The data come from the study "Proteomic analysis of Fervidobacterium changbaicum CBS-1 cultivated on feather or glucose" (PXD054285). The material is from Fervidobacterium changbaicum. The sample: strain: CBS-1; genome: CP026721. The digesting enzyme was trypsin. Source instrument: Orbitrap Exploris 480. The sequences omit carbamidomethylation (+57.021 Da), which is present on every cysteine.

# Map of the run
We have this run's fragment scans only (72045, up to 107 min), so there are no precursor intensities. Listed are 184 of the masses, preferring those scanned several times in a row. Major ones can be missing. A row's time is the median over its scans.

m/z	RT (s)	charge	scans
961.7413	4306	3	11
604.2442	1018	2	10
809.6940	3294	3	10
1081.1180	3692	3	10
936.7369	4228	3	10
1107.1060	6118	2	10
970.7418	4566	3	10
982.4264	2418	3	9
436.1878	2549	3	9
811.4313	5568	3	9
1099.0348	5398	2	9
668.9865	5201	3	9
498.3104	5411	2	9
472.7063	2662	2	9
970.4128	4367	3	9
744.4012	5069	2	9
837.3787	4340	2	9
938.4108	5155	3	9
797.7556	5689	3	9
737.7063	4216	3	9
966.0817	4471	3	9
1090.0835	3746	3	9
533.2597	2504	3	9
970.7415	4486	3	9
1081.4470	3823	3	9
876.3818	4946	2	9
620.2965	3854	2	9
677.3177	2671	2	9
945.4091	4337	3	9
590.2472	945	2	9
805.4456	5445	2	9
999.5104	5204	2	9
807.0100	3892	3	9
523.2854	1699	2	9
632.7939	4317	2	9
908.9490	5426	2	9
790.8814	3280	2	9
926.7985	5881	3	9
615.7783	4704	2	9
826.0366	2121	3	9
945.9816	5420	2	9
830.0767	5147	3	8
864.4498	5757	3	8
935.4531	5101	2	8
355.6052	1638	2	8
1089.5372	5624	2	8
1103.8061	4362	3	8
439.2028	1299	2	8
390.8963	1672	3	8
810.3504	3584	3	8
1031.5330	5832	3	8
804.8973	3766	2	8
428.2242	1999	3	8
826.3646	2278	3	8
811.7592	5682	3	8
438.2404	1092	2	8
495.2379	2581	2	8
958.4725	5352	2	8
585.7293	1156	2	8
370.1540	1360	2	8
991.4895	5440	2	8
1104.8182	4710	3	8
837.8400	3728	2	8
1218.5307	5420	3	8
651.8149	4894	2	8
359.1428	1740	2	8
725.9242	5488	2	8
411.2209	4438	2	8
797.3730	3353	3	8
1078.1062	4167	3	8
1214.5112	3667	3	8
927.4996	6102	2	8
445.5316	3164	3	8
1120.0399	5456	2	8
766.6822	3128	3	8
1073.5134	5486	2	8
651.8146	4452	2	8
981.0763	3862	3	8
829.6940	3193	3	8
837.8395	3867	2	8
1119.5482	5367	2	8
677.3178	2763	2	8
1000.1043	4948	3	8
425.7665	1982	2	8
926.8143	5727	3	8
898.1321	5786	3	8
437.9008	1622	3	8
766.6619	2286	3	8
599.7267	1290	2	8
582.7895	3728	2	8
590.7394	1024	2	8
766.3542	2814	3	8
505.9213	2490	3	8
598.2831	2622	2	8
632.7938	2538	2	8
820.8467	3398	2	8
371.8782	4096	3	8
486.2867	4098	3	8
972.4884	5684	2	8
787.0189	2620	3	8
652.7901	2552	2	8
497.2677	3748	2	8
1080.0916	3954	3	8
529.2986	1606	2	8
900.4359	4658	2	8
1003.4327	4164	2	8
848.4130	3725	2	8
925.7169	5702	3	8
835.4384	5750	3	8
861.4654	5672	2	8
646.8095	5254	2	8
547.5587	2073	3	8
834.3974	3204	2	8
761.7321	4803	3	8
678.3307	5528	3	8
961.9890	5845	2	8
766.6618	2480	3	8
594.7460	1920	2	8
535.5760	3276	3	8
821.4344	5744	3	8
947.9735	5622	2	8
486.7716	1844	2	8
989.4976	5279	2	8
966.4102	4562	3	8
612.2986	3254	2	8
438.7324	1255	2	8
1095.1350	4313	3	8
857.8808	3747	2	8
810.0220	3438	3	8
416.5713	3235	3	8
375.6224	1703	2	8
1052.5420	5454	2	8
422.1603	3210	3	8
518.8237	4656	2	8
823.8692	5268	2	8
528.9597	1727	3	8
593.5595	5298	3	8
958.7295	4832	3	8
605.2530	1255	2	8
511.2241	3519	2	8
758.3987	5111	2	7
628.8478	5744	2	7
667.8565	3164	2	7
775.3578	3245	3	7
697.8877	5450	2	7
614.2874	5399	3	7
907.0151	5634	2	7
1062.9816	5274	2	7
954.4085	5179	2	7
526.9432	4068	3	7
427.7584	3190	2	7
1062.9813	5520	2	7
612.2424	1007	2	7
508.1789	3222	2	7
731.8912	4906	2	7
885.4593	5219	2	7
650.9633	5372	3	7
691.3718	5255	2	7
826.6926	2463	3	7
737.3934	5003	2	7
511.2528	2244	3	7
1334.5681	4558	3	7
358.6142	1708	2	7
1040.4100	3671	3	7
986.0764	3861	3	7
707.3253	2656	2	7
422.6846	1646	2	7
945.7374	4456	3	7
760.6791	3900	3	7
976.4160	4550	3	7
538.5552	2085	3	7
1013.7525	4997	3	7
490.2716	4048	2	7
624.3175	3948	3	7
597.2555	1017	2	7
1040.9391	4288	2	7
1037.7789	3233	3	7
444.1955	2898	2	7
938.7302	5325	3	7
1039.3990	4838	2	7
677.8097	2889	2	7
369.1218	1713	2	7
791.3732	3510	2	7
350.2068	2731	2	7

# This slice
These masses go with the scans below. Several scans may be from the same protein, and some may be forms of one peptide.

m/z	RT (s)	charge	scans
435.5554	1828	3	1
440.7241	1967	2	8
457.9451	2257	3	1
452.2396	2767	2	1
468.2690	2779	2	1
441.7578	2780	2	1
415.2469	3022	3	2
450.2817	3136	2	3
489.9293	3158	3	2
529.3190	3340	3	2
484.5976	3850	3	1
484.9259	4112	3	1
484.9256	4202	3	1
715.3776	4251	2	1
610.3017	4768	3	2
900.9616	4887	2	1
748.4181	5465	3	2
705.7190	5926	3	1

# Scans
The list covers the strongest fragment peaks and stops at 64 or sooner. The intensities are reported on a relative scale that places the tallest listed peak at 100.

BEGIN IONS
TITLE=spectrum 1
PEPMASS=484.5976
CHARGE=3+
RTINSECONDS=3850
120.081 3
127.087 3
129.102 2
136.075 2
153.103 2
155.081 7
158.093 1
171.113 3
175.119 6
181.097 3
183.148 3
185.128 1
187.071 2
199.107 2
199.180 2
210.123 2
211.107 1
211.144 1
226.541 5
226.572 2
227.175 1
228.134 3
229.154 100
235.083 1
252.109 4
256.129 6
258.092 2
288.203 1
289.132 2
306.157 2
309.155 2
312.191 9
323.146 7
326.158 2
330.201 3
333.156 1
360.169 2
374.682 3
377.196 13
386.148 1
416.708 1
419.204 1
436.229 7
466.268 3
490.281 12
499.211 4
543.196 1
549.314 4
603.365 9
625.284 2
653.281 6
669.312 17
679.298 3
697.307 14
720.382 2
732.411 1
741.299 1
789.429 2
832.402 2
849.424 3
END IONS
Ion assignments: [(175.119, "y1 +R"), (306.157, "y2 +M"), (377.196, "y3 +A"), (490.281, "y4 +L"), (603.365, "y5 +L"), (732.411, "y6 +E"), (789.429, "y7 +G"), (252.109, "b2 +NH"), (323.146, "b3 +A"), (436.229, "b4 +L"), (549.314, "b5 +L"), (720.382, "b7 +NG"), (849.424, "b8 +E"), (158.093, "y1-NH3"), (289.132, "y2-NH3"), (360.169, "y3-NH3"), (235.083, "b2-NH3"), (419.204, "b4-NH3"), (832.402, "b8-NH3")]
Ranked matches:
1. NHALLNGELLAMR [99%]

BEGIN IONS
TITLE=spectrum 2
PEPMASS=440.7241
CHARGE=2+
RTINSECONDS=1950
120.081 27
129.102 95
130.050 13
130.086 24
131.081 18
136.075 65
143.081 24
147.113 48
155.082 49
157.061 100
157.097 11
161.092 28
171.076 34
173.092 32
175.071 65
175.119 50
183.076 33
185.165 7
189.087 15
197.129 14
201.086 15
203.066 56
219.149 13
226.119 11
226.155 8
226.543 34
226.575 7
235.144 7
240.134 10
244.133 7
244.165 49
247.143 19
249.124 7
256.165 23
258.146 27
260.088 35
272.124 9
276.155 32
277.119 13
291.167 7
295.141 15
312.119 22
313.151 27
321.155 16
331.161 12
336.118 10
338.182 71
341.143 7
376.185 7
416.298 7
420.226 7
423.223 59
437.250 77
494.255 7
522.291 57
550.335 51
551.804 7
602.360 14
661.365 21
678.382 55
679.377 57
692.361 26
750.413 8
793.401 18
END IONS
Ion assignments: [(147.113, "y1 +K"), (276.155, "y2 +E"), (423.223, "y3 +F"), (522.291, "y4 +V"), (678.382, "y6 +GV"), (793.401, "y7 +D"), (203.066, "b2 +SD"), (260.088, "b3 +G"), (129.102, "y1-H2O"), (130.086, "y1-NH3"), (258.146, "y2-H2O"), (341.143, "b4-H2O"), (175.071, "a2"), (256.165, "GVV internal"), (272.124, "DGV internal"), (376.185, "VFE internal"), (120.081, "imm. F")]
Ranked matches:
1. SDGVVFEK [99%]

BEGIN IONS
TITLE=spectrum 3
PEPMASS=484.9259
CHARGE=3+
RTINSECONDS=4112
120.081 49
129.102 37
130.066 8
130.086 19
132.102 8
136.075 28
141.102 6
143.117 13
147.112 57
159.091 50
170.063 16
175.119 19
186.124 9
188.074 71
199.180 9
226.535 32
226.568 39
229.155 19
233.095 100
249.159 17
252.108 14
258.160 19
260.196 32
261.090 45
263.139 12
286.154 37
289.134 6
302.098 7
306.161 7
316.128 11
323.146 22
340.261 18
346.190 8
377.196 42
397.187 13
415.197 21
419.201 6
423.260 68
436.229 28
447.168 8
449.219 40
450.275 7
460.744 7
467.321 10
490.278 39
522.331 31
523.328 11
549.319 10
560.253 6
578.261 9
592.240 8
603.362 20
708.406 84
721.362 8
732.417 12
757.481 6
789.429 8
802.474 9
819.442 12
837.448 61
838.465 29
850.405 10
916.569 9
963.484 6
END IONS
Relative to scan 1, the neutral mass is about 0.98 Da heavier. The peaks in common include scan 1's b5, y1, y2, y3, y4, y5, y6 and y7. Shifted by that mass: that scan's b7 to 721.362, b8 to 850.405.
Ion assignments: [(175.119, "y1 +R"), (306.161, "y2 +M"), (377.196, "y3 +A"), (490.278, "y4 +L"), (603.362, "y5 +L"), (732.417, "y6 +E"), (789.429, "y7 +G"), (252.108, "b2 +NH"), (323.146, "b3 +A"), (436.229, "b4 +L"), (549.319, "b5 +L"), (721.362, "b7 +N(deam)G"), (850.405, "b8 +E"), (963.484, "b9 +L"), (289.134, "y2-NH3"), (419.201, "b4-NH3")]
Ranked matches:
1. NHALLN(deam)GELLAMR [98%]

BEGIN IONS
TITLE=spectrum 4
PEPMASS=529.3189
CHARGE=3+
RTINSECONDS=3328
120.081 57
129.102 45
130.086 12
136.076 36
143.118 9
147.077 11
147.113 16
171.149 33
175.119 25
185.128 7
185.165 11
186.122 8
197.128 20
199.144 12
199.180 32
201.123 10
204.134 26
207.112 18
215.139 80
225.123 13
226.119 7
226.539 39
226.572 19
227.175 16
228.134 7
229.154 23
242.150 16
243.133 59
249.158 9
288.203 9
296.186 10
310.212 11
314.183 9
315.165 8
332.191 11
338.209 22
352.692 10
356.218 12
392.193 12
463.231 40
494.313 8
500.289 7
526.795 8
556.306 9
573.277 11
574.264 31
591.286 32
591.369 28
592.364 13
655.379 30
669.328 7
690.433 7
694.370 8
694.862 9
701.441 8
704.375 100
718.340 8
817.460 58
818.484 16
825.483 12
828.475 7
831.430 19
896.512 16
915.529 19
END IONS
Ion assignments: [(147.113, "y1 +K"), (494.313, "y4 +PHL"), (591.369, "y5 +P"), (296.186, "y5²⁺"), (690.433, "y6 +V"), (818.484, "y8 +GA"), (186.122, "b2 +KG"), (556.306, "b6"), (655.379, "b7 +V"), (825.483, "b9 +IG"), (896.512, "b10 +A"), (129.102, "y1-H2O"), (130.086, "y1-NH3")]
Ranked matches:
1. KGVVDGVIGAVPPHLK [90%]

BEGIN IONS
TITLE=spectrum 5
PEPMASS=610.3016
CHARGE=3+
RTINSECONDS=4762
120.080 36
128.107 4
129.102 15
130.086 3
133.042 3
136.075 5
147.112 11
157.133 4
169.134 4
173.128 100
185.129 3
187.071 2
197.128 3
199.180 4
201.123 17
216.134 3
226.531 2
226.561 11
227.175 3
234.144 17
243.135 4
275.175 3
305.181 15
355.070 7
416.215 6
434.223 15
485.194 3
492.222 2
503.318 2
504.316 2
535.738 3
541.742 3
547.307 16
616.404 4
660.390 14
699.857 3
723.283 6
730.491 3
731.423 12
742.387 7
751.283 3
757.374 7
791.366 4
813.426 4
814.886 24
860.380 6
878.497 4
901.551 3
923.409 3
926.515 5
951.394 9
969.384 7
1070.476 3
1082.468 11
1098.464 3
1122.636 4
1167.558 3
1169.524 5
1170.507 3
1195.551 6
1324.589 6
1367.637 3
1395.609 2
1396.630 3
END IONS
Ion assignments: [(147.112, "y1 +K"), (234.144, "y2 +S"), (305.181, "y3 +A"), (434.223, "y4 +E"), (547.307, "y5 +I"), (660.390, "y6 +L"), (731.423, "y7 +A"), (878.497, "y8 +F"), (699.857, "y12²⁺"), (757.374, "y13²⁺ +D"), (814.886, "y14²⁺ +D"), (201.123, "b2 +SL"), (791.366, "b7"), (951.394, "b8 +C"), (1098.464, "b9 +F"), (129.102, "y1-H2O"), (130.086, "y1-NH3"), (216.134, "y2-H2O"), (416.215, "y4-H2O"), (173.128, "a2"), (157.133, "AL-CO internal"), (185.129, "AL internal"), (199.180, "LI-CO internal"), (227.175, "LI internal"), (243.135, "IE internal"), (492.222, "CFAL internal"), (120.080, "imm. F"), (133.042, "imm. C(cam)")]
Ranked matches:
1. SLDDRFGCFALIEASK [99%]

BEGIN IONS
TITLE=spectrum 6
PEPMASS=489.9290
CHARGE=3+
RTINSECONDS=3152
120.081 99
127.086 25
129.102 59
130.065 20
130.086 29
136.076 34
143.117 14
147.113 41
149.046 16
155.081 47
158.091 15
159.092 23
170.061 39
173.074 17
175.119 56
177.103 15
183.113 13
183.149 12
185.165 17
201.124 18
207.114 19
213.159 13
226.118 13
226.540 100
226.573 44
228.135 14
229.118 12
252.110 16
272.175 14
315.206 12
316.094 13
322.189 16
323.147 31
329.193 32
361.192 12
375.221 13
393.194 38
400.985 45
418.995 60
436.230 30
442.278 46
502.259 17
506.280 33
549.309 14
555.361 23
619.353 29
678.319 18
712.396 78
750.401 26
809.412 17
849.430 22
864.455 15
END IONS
Relative to scan 1, this peptide measures about 15.99 Da heavier. Shared peaks include that scan's b2, b3, b4, b5, b8 and y1. Shifted by that mass: scan 1's y3 to 393.194, y4 to 506.280, y5 to 619.353.
Ion assignments: [(175.119, "y1 +R"), (393.194, "y3 +AM(ox)"), (506.280, "y4 +L"), (619.353, "y5 +L"), (252.110, "b2 +NH"), (323.147, "b3 +A"), (436.230, "b4 +L"), (549.309, "b5 +L"), (849.430, "b8 +NGE"), (158.091, "y1-NH3"), (329.193, "y3-CH4SO"), (442.278, "y4-CH4SO"), (555.361, "y5-CH4SO")]
Ranked matches:
1. NHALLNGELLAM(ox)R [99%]

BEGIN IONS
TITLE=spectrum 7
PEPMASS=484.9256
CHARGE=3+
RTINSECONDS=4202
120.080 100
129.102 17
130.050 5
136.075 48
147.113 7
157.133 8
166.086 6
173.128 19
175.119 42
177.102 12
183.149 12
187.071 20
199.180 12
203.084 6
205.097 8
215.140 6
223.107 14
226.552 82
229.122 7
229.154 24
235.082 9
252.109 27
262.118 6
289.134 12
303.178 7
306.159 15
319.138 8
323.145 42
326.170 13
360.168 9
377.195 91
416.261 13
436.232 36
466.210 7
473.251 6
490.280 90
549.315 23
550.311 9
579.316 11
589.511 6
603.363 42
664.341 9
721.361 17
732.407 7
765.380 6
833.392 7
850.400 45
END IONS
The same precursor as scan 3. Recurring here: that scan's b7, b8, y1, y2, y3, y4, y5 and y6.
Ion assignments: [(175.119, "y1 +R"), (306.159, "y2 +M"), (377.195, "y3 +A"), (490.280, "y4 +L"), (603.363, "y5 +L"), (732.407, "y6 +E"), (252.109, "b2 +NH"), (323.145, "b3 +A"), (436.232, "b4 +L"), (549.315, "b5 +L"), (664.341, "b6 +N(deam)"), (721.361, "b7 +G"), (850.400, "b8 +E"), (289.134, "y2-NH3"), (360.168, "y3-NH3"), (473.251, "y4-NH3"), (235.082, "b2-NH3"), (187.071, "GE internal"), (203.084, "AM internal")]
Ranked matches:
1. NHALLN(deam)GELLAMR [98%]

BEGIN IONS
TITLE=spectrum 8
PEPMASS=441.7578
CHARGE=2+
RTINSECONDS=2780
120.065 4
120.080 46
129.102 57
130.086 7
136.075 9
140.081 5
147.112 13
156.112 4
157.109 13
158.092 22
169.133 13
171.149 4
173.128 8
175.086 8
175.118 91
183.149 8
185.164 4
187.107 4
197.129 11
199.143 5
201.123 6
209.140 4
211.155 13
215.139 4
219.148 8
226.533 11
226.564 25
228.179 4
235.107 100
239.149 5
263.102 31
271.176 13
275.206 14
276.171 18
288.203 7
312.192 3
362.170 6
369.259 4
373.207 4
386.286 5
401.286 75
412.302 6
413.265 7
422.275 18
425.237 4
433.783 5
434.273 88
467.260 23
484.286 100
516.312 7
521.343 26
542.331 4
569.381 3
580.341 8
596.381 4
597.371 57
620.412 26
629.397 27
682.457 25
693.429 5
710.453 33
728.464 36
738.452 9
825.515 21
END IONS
Ion assignments: [(147.112, "y1 +K"), (275.206, "y2 +K"), (422.275, "y3 +F"), (521.343, "y4 +V"), (620.412, "y5 +V"), (263.102, "b2 +DF"), (362.170, "b3 +V"), (129.102, "y1-H2O"), (130.086, "y1-NH3"), (235.107, "a2"), (120.080, "imm. F")]
Ranked matches:
1. DFVVFKK [70%]

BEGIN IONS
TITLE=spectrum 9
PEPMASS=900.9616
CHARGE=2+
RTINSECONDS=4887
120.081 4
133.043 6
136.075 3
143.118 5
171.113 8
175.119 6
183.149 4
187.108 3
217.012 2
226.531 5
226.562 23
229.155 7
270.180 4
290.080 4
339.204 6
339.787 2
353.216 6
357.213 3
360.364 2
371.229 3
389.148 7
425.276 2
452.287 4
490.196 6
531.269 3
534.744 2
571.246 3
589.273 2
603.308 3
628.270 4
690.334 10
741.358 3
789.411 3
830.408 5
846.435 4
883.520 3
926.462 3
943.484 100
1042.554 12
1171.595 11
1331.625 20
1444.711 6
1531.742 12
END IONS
Ion assignments: [(603.308, "y5"), (789.411, "y7 +VS"), (846.435, "y8 +G"), (943.484, "y9 +P"), (1042.554, "y10 +V"), (1171.595, "y11 +E"), (1331.625, "y12 +C"), (1444.711, "y13 +L"), (1531.742, "y14 +S"), (171.113, "b2 +GL"), (270.180, "b3 +V"), (357.213, "b4 +S"), (926.462, "y9-NH3"), (339.204, "b4-H2O"), (452.287, "b5-H2O"), (741.358, "b7-H2O"), (143.118, "a2"), (187.108, "VS internal"), (290.080, "CE internal"), (353.216, "VPGV internal"), (389.148, "CEV internal"), (490.196, "SLCE internal"), (133.043, "imm. C(cam)")]
Ranked matches:
1. GLVSLCEVPGVSGREEL [99%]

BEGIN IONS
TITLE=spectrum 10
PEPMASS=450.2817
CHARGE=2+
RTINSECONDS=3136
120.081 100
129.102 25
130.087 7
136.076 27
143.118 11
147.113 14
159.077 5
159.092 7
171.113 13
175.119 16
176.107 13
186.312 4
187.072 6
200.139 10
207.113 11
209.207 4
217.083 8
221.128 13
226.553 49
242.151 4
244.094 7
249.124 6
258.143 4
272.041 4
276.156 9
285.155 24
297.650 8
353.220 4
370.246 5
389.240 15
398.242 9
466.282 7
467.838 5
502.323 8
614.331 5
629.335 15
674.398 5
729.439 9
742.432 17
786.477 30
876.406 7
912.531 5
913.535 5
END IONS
Ion assignments: [(147.113, "y1 +K"), (276.156, "y2 +E"), (389.240, "y3 +L"), (502.323, "y4 +I"), (786.477, "y7 +GNL"), (171.113, "b2 +IG"), (285.155, "b3 +N"), (398.242, "b4 +L"), (129.102, "y1-H2O"), (130.087, "y1-NH3"), (258.143, "y2-H2O"), (143.118, "a2"), (370.246, "a4")]
Ranked matches:
1. IGNLILEK [99%]

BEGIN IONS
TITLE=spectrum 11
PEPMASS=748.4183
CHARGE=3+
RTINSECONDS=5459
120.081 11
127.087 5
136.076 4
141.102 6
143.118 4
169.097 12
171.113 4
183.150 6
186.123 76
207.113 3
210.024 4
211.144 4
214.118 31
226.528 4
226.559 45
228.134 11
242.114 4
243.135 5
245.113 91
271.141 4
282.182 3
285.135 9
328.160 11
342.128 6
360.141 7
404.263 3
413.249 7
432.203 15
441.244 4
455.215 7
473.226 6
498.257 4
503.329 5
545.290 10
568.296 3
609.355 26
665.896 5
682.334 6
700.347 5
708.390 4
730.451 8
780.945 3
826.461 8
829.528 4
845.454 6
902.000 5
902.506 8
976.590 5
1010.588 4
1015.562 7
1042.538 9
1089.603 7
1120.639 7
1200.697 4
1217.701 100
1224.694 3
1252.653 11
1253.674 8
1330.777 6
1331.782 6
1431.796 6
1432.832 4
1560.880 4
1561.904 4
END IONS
Ion assignments: [(404.263, "y3 +TRK"), (503.329, "y4 +V"), (730.451, "y6 +QV"), (829.528, "y7 +V"), (976.590, "y8 +F"), (1120.639, "y10 +GS"), (1217.701, "y11 +P"), (609.355, "y11²⁺"), (1330.777, "y12 +L"), (665.896, "y12²⁺"), (1560.880, "y14 +ET"), (780.945, "y14²⁺"), (845.454, "y15²⁺ +E"), (902.000, "y16²⁺ +I"), (1015.562, "y19²⁺ +GGI"), (214.118, "b2 +NV"), (271.141, "b3 +G"), (328.160, "b4 +G"), (441.244, "b5 +I"), (1200.697, "y11-NH3"), (186.123, "a2"), (413.249, "a5"), (143.118, "GI-CO internal"), (171.113, "GI internal"), (183.150, "LP-CO internal"), (211.144, "LP internal"), (228.134, "VQ internal"), (242.114, "PGS internal"), (243.135, "IE internal"), (342.128, "EET-H2O internal"), (360.141, "EET internal"), (473.226, "IEET internal"), (120.081, "imm. F"), (902.506, "y16²⁺ isotope"), (1331.782, "y12 isotope")]
Ranked matches:
1. NVGGIIEETLPGSFVQVVTRK [99%]

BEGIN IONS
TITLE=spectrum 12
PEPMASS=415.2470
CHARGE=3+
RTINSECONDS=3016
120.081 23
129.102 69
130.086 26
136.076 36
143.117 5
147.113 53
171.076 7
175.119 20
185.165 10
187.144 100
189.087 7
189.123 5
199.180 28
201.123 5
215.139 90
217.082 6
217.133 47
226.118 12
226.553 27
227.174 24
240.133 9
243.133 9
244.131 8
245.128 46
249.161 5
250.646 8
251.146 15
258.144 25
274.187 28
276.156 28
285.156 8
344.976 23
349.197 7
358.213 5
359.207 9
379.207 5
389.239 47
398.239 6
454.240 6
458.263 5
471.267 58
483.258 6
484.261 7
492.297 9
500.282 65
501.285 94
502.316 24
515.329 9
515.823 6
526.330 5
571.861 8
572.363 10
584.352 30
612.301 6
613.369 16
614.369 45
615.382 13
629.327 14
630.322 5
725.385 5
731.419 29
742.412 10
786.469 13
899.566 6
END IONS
Against scan 10, this peptide measures about 344.17 Da heavier. The peaks in common include that scan's y1, y2, y3, y4 and y7. Moved by the same mass: that scan's b3 to 629.327 (b6 here), b4 to 742.412 (b7 here).
Ion assignments: [(147.113, "y1 +K"), (276.156, "y2 +E"), (389.239, "y3 +L"), (502.316, "y4 +I"), (786.469, "y7 +GNL"), (899.566, "y8 +I"), (217.082, "b2 +TD"), (458.263, "b4 +KI"), (258.144, "b5²⁺ +G"), (629.327, "b6 +N"), (742.412, "b7 +L"), (129.102, "y1-H2O"), (130.086, "y1-NH3"), (612.301, "b6-NH3"), (725.385, "b7-NH3"), (189.087, "a2")]
Ranked matches:
1. TDKIGNLILEK [99%]

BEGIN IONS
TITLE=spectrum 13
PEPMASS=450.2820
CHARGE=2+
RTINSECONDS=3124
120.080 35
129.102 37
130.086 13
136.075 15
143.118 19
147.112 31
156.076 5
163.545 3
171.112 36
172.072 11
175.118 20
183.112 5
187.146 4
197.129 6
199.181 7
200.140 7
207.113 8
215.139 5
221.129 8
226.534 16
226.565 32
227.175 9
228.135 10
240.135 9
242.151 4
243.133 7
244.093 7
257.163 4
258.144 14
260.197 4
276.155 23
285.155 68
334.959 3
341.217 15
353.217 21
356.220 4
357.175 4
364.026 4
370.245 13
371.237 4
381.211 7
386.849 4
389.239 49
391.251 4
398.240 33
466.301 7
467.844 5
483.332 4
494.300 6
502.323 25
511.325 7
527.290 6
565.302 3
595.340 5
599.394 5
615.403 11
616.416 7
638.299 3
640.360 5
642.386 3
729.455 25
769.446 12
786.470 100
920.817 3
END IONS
The same precursor as scan 10 and at about the same time. Shared peaks include that scan's b2, b3, b4, y1, y2, y3, y4 and y7.
Ion assignments: [(147.112, "y1 +K"), (276.155, "y2 +E"), (389.239, "y3 +L"), (502.323, "y4 +I"), (615.403, "y5 +L"), (729.455, "y6 +N"), (786.470, "y7 +G"), (171.112, "b2 +IG"), (285.155, "b3 +N"), (398.240, "b4 +L"), (511.325, "b5 +I"), (129.102, "y1-H2O"), (130.086, "y1-NH3"), (258.144, "y2-H2O"), (356.220, "y6-H2O²⁺"), (769.446, "y7-NH3"), (381.211, "b4-NH3"), (494.300, "b5-NH3"), (143.118, "a2"), (257.163, "a3"), (370.245, "a4"), (483.332, "a5"), (172.072, "GN internal"), (199.181, "LI-CO internal"), (200.140, "NL-CO internal"), (215.139, "LE-CO internal"), (227.175, "LI internal"), (228.135, "NL internal"), (243.133, "LE internal"), (341.217, "NLI internal")]
Ranked matches:
1. IGNLILEK [99%]

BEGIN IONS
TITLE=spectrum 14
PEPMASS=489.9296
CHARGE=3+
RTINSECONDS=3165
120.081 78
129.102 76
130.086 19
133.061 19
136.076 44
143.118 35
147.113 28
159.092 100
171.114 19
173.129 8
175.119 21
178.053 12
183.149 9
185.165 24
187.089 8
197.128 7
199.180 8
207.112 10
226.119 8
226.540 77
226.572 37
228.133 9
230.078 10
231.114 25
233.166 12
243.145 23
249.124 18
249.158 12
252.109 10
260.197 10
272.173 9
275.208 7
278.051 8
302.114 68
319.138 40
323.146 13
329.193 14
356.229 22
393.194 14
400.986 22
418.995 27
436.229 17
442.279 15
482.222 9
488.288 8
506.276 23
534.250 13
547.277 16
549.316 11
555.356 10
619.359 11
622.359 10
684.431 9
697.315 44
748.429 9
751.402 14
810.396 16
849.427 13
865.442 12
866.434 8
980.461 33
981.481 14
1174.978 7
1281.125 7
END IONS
The same precursor as scan 6 and at about the same time. Shared peaks include that scan's b3, b4, b5, b8, y1, y3, y4 and y5.
Ion assignments: [(175.119, "y1 +R"), (393.194, "y3 +AM(ox)"), (506.276, "y4 +L"), (619.359, "y5 +L"), (252.109, "b2 +NH"), (323.146, "b3 +A"), (436.229, "b4 +L"), (549.316, "b5 +L"), (849.427, "b8 +NGE"), (329.193, "y3-CH4SO"), (442.279, "y4-CH4SO")]
Ranked matches:
1. NHALLNGELLAM(ox)R [90%]

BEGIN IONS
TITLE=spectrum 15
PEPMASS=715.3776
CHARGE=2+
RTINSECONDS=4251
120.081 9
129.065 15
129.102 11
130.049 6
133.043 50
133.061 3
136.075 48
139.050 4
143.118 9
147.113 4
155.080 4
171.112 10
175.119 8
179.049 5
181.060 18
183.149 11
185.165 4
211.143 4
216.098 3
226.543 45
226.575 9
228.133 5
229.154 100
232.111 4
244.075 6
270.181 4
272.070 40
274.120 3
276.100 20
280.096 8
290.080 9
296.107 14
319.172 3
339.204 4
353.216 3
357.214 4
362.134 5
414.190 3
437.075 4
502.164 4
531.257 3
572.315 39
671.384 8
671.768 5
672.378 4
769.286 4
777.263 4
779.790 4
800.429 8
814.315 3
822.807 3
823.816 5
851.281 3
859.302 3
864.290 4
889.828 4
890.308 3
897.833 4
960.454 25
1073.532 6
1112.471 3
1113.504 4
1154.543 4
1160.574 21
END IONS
Relative to scan 9, the neutral mass is about 371.17 Da lighter. Shared peaks include that scan's b2, b3 and b4. Shifted by that mass: that scan's y9 to 572.315 (y6 here), y10 to 671.384 (y7 here), y11 to 800.429 (y8 here), y12 to 960.454 (y9 here), y13 to 1073.532 (y10 here).
Ion assignments: [(175.119, "y1 +R"), (319.172, "y3 +SG"), (572.315, "y6 +PGV"), (671.384, "y7 +V"), (800.429, "y8 +E"), (960.454, "y9 +C"), (1073.532, "y10 +L"), (1160.574, "y11 +S"), (171.112, "b2 +GL"), (270.181, "b3 +V"), (357.214, "b4 +S"), (339.204, "b4-H2O"), (143.118, "a2"), (353.216, "VPGV internal"), (133.043, "imm. C(cam)")]
Ranked matches:
1. GLVSLCEVPGVSGR [99%]

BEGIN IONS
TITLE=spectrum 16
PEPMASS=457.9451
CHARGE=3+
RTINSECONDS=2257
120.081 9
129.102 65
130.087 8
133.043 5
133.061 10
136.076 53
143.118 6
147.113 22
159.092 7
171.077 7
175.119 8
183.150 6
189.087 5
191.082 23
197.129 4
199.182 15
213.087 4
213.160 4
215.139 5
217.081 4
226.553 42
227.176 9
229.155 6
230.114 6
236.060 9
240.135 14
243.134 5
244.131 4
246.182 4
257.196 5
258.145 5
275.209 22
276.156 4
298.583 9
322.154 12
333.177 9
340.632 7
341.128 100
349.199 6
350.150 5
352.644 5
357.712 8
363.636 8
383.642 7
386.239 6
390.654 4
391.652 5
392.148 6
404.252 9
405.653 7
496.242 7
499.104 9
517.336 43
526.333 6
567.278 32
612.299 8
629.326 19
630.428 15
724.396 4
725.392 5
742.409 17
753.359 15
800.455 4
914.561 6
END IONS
Against scan 12, this peptide measures about 128.09 Da heavier. Recurring here: that scan's b2, b5²⁺, b6, b7 and y1. Shifted by that mass: scan 12's y2 to 404.252 (y3 here), y3 to 517.336 (y4 here), y7 to 914.561 (y8 here).
Ion assignments: [(147.113, "y1 +K"), (275.209, "y2 +K"), (404.252, "y3 +E"), (517.336, "y4 +L"), (914.561, "y8"), (217.081, "b2 +TD"), (258.145, "b5²⁺ +KIG"), (629.326, "b6 +N"), (742.409, "b7 +L"), (129.102, "y1-H2O"), (130.087, "y1-NH3"), (257.196, "y2-H2O"), (386.239, "y3-H2O"), (612.299, "b6-NH3"), (724.396, "b7-H2O"), (725.392, "b7-NH3"), (189.087, "a2")]
Ranked matches:
1. TDKIGNLILEKK [99%]
Further peaks fit a co-eluting peptide: YWAYGEK (2+), giving y2 276.156, y3 333.177, b2 350.150, y4 496.242, y5 567.278, y6 753.359

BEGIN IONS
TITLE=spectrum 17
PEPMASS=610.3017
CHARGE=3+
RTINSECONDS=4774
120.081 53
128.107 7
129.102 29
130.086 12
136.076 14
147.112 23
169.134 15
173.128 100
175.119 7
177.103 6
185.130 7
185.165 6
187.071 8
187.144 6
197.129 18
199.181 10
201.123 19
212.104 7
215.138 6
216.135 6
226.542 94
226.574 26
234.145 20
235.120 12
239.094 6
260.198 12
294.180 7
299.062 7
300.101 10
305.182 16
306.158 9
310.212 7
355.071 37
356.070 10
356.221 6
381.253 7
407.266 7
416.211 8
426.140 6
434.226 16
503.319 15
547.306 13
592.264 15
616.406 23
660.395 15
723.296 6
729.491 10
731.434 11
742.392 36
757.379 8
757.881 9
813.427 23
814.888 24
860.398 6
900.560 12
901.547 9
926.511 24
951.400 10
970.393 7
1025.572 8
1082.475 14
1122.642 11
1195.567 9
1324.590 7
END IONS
Same precursor as scan 5 and at about the same time. Shared peaks include that scan's y2, y3, y4, y5, y6, y7, y13²⁺ and y14²⁺.
Ion assignments: [(147.112, "y1 +K"), (234.145, "y2 +S"), (305.182, "y3 +A"), (434.226, "y4 +E"), (547.306, "y5 +I"), (660.395, "y6 +L"), (731.434, "y7 +A"), (757.379, "y13²⁺"), (814.888, "y14²⁺ +D"), (201.123, "b2 +SL"), (951.400, "b8"), (129.102, "y1-H2O"), (130.086, "y1-NH3"), (216.135, "y2-H2O"), (416.211, "y4-H2O"), (173.128, "a2"), (356.221, "LIE internal"), (120.081, "imm. F"), (757.881, "y13²⁺ isotope")]
Ranked matches:
1. SLDDRFGCFALIEASK [99%]

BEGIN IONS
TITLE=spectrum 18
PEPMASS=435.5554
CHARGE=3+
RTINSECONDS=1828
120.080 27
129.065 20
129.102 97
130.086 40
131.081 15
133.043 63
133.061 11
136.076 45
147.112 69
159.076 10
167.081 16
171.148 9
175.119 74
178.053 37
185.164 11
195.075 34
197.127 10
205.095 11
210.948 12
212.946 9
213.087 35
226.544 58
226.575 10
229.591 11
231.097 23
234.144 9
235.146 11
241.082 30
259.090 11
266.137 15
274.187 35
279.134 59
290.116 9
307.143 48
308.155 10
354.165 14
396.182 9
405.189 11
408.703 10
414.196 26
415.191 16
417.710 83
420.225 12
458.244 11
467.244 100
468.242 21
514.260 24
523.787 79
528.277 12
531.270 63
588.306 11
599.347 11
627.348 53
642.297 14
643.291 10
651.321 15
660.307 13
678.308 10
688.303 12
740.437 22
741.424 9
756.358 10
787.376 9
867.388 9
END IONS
Ion assignments: [(147.112, "y1 +K"), (307.143, "y2 +C"), (420.225, "y3 +I"), (678.308, "y5 +EE"), (417.710, "y6²⁺ +R"), (467.244, "y7²⁺ +V"), (523.787, "y8²⁺ +L"), (588.306, "y9²⁺ +E"), (259.090, "b2 +EE"), (627.348, "b5 +LVR"), (129.102, "y1-H2O"), (130.086, "y1-NH3"), (290.116, "y2-NH3"), (266.137, "y4-H2O²⁺"), (660.307, "y5-H2O"), (408.703, "y6-H2O²⁺"), (458.244, "y7-H2O²⁺"), (241.082, "b2-H2O"), (354.165, "b3-H2O"), (231.097, "a2"), (599.347, "a5"), (415.191, "REE internal"), (514.260, "VREE internal"), (528.277, "REEI internal"), (133.043, "imm. C(cam)")]
Ranked matches:
1. EELVREEICK [99%]

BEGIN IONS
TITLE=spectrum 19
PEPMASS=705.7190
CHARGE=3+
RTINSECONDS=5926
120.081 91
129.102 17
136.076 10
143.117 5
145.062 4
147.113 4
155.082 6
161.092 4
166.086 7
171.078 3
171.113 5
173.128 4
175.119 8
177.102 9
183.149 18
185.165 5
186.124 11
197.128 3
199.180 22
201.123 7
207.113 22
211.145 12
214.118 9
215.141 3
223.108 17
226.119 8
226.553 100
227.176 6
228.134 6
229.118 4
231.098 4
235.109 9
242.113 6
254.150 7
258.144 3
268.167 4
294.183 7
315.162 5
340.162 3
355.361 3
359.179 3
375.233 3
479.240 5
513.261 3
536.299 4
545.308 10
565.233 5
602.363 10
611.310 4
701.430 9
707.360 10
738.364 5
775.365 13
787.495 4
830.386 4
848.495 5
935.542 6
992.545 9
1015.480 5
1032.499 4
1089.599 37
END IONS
Compared with scan 11, the neutral mass is about 128.10 Da lighter. Recurring here: that scan's b2. Moved by the same mass: that scan's y4 to 375.233 (y3 here), y6 to 602.363 (y5 here), y7 to 701.430 (y6 here), y8 to 848.495 (y7 here), y10 to 992.545 (y9 here).
Ion assignments: [(175.119, "y1 +R"), (375.233, "y3 +VT"), (602.363, "y5 +QV"), (701.430, "y6 +V"), (848.495, "y7 +F"), (935.542, "y8 +S"), (992.545, "y9 +G"), (1089.599, "y10 +P"), (545.308, "y10²⁺"), (214.118, "b2 +NV"), (536.299, "y10-H2O²⁺"), (186.124, "a2"), (228.134, "GGI internal"), (242.113, "PGS internal"), (268.167, "LPG internal"), (120.081, "imm. F")]
Ranked matches:
1. NVGGIIEETLPGSFVQVVTR [90%]

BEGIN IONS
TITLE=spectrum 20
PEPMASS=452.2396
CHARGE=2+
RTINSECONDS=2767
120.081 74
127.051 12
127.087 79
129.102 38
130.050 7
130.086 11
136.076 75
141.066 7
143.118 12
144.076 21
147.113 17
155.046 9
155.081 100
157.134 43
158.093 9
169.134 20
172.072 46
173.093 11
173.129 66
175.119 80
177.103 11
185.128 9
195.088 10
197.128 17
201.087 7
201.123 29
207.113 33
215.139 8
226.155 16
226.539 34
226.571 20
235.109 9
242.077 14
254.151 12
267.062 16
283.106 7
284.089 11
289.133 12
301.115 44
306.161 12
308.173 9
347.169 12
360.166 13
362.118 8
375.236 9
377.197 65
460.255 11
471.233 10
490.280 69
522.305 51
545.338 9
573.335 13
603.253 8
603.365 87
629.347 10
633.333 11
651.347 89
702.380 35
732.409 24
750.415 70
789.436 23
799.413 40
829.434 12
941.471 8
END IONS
Relative to scan 1, this peptide measures about 548.31 Da lighter. Shared peaks include scan 1's y1, y2, y3, y4, y5, y6 and y7. Moved by the same mass: scan 1's b7 to 172.072 (b2 here), b8 to 301.115 (b3 here).
Ion assignments: [(175.119, "y1 +R"), (306.161, "y2 +M"), (377.197, "y3 +A"), (490.280, "y4 +L"), (603.365, "y5 +L"), (732.409, "y6 +E"), (789.436, "y7 +G"), (172.072, "b2 +NG"), (301.115, "b3 +E"), (158.093, "y1-NH3"), (289.133, "y2-NH3"), (155.046, "b2-NH3"), (283.106, "b3-H2O"), (284.089, "b3-NH3"), (144.076, "a2")]
Ranked matches:
1. NGELLAMR [99%]

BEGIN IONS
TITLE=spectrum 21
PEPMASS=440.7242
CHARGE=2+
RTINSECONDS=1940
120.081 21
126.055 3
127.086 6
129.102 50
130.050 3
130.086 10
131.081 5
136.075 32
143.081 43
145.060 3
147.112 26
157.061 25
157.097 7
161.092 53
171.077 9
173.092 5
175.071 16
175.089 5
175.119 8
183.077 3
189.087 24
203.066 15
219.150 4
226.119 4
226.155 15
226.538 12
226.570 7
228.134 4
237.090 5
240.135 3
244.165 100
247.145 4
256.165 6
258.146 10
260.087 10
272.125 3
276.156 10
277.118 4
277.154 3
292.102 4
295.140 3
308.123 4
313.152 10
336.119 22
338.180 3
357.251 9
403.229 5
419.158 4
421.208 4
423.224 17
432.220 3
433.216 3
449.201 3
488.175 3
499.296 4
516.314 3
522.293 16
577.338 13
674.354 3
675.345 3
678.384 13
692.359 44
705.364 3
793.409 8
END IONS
The same precursor as scan 2 and at about the same time. The peaks in common include that scan's b2, b3, y1, y2, y3, y4, y6 and y7.
Ion assignments: [(147.112, "y1 +K"), (276.156, "y2 +E"), (423.224, "y3 +F"), (522.293, "y4 +V"), (678.384, "y6 +GV"), (793.409, "y7 +D"), (203.066, "b2 +SD"), (260.087, "b3 +G"), (129.102, "y1-H2O"), (130.086, "y1-NH3"), (258.146, "y2-H2O"), (175.071, "a2"), (256.165, "GVV internal"), (272.125, "DGV internal"), (120.081, "imm. F")]
Ranked matches:
1. SDGVVFEK [99%]

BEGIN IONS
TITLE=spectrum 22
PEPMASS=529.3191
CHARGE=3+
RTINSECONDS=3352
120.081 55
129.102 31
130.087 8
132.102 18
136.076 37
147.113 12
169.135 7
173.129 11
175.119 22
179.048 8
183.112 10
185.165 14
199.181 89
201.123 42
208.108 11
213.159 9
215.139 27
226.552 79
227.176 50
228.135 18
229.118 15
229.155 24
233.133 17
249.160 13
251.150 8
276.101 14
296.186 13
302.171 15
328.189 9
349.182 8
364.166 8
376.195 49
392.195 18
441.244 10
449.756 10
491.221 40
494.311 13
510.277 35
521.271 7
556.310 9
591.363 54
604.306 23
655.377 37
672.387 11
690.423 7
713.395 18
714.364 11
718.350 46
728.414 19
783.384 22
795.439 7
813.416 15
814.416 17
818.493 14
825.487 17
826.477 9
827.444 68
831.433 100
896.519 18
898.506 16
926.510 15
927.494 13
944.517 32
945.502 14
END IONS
The same precursor as scan 4 and at about the same time. Shared peaks include scan 4's b9, b10, y1, y4, y5, y5²⁺, y6 and y8.
Ion assignments: [(147.113, "y1 +K"), (494.311, "y4 +PHL"), (591.363, "y5 +P"), (296.186, "y5²⁺"), (690.423, "y6 +V"), (818.493, "y8 +GA"), (556.310, "b6"), (655.377, "b7 +V"), (328.189, "b7²⁺"), (825.487, "b9 +IG"), (896.519, "b10 +A"), (129.102, "y1-H2O"), (130.087, "y1-NH3")]
Ranked matches:
1. KGVVDGVIGAVPPHLK [90%]

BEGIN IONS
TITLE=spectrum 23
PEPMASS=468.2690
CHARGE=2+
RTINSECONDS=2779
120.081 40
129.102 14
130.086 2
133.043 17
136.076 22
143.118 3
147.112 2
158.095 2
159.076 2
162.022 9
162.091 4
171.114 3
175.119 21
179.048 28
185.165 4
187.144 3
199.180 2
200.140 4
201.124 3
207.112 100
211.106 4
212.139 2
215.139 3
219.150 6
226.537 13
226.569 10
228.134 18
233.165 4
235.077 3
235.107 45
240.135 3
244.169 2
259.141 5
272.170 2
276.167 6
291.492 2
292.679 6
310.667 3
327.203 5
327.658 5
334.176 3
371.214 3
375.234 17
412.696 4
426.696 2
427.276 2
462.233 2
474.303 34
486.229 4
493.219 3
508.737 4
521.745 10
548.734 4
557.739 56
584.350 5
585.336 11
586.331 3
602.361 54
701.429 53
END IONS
Compared with scan 19, this peptide measures about 1179.61 Da lighter. Shared peaks include that scan's y1, y3, y5 and y6.
Ion assignments: [(175.119, "y1 +R"), (276.167, "y2 +T"), (375.234, "y3 +V"), (474.303, "y4 +V"), (602.361, "y5 +Q"), (701.429, "y6 +V"), (235.107, "b2 +SF"), (334.176, "b3 +V"), (462.233, "b4 +Q"), (158.095, "y1-NH3"), (259.141, "y2-NH3"), (584.350, "y5-H2O"), (585.336, "y5-NH3"), (292.679, "y5-H2O²⁺"), (207.112, "a2"), (200.140, "VQ-CO internal"), (201.124, "VT internal"), (228.134, "VQ internal"), (327.203, "VQV internal"), (120.081, "imm. F")]
Ranked matches:
1. SFVQVVTR [99%]

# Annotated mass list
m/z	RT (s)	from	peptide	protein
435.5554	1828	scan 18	EELVREEICK	M42 family peptidase (A0ABX5QQC6)
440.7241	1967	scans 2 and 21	SDGVVFEK	M42 family peptidase (A0ABX5QQC6)
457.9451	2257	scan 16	TDKIGNLILEKK	M42 family peptidase (A0ABX5QQC6)
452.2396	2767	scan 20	NGELLAMR	M42 family peptidase (A0ABX5QQC6)
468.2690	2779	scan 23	SFVQVVTR	M42 family peptidase (A0ABX5QQC6)
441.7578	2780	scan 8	DFVVFKK (uncertain)	M42 family peptidase (A0ABX5QQC6), if the peptide is right
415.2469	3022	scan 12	TDKIGNLILEK	M42 family peptidase (A0ABX5QQC6)
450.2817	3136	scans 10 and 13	IGNLILEK	M42 family peptidase (A0ABX5QQC6)
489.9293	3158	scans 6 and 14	NHALLNGELLAM(ox)R	M42 family peptidase (A0ABX5QQC6)
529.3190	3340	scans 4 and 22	KGVVDGVIGAVPPHLK	M42 family peptidase (A0ABX5QQC6)
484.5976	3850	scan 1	NHALLNGELLAMR	M42 family peptidase (A0ABX5QQC6)
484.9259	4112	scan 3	NHALLN(deam)GELLAMR	M42 family peptidase (A0ABX5QQC6)
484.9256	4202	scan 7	NHALLN(deam)GELLAMR	M42 family peptidase (A0ABX5QQC6)
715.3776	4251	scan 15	GLVSLCEVPGVSGR	M42 family peptidase (A0ABX5QQC6)
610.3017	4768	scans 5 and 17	SLDDRFGCFALIEASK	M42 family peptidase (A0ABX5QQC6)
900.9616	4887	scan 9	GLVSLCEVPGVSGREEL	M42 family peptidase (A0ABX5QQC6)
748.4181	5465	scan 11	NVGGIIEETLPGSFVQVVTRK	M42 family peptidase (A0ABX5QQC6)
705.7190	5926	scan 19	NVGGIIEETLPGSFVQVVTR	M42 family peptidase (A0ABX5QQC6)

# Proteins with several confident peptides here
- Scans 1, 2, 3, 4, 5, 6, 7, 9, 10, 11, 12, 13, 14, 15, 16, 17, 18, 19, 20, 21, 22 and 23: 14 peptides of M42 family peptidase (CBS1_01645, A0ABX5QQC6). These scans cover residues 10-33, 41-52, 86-129 and 157-185 of its 329 residues. Scan 8 may belong here too.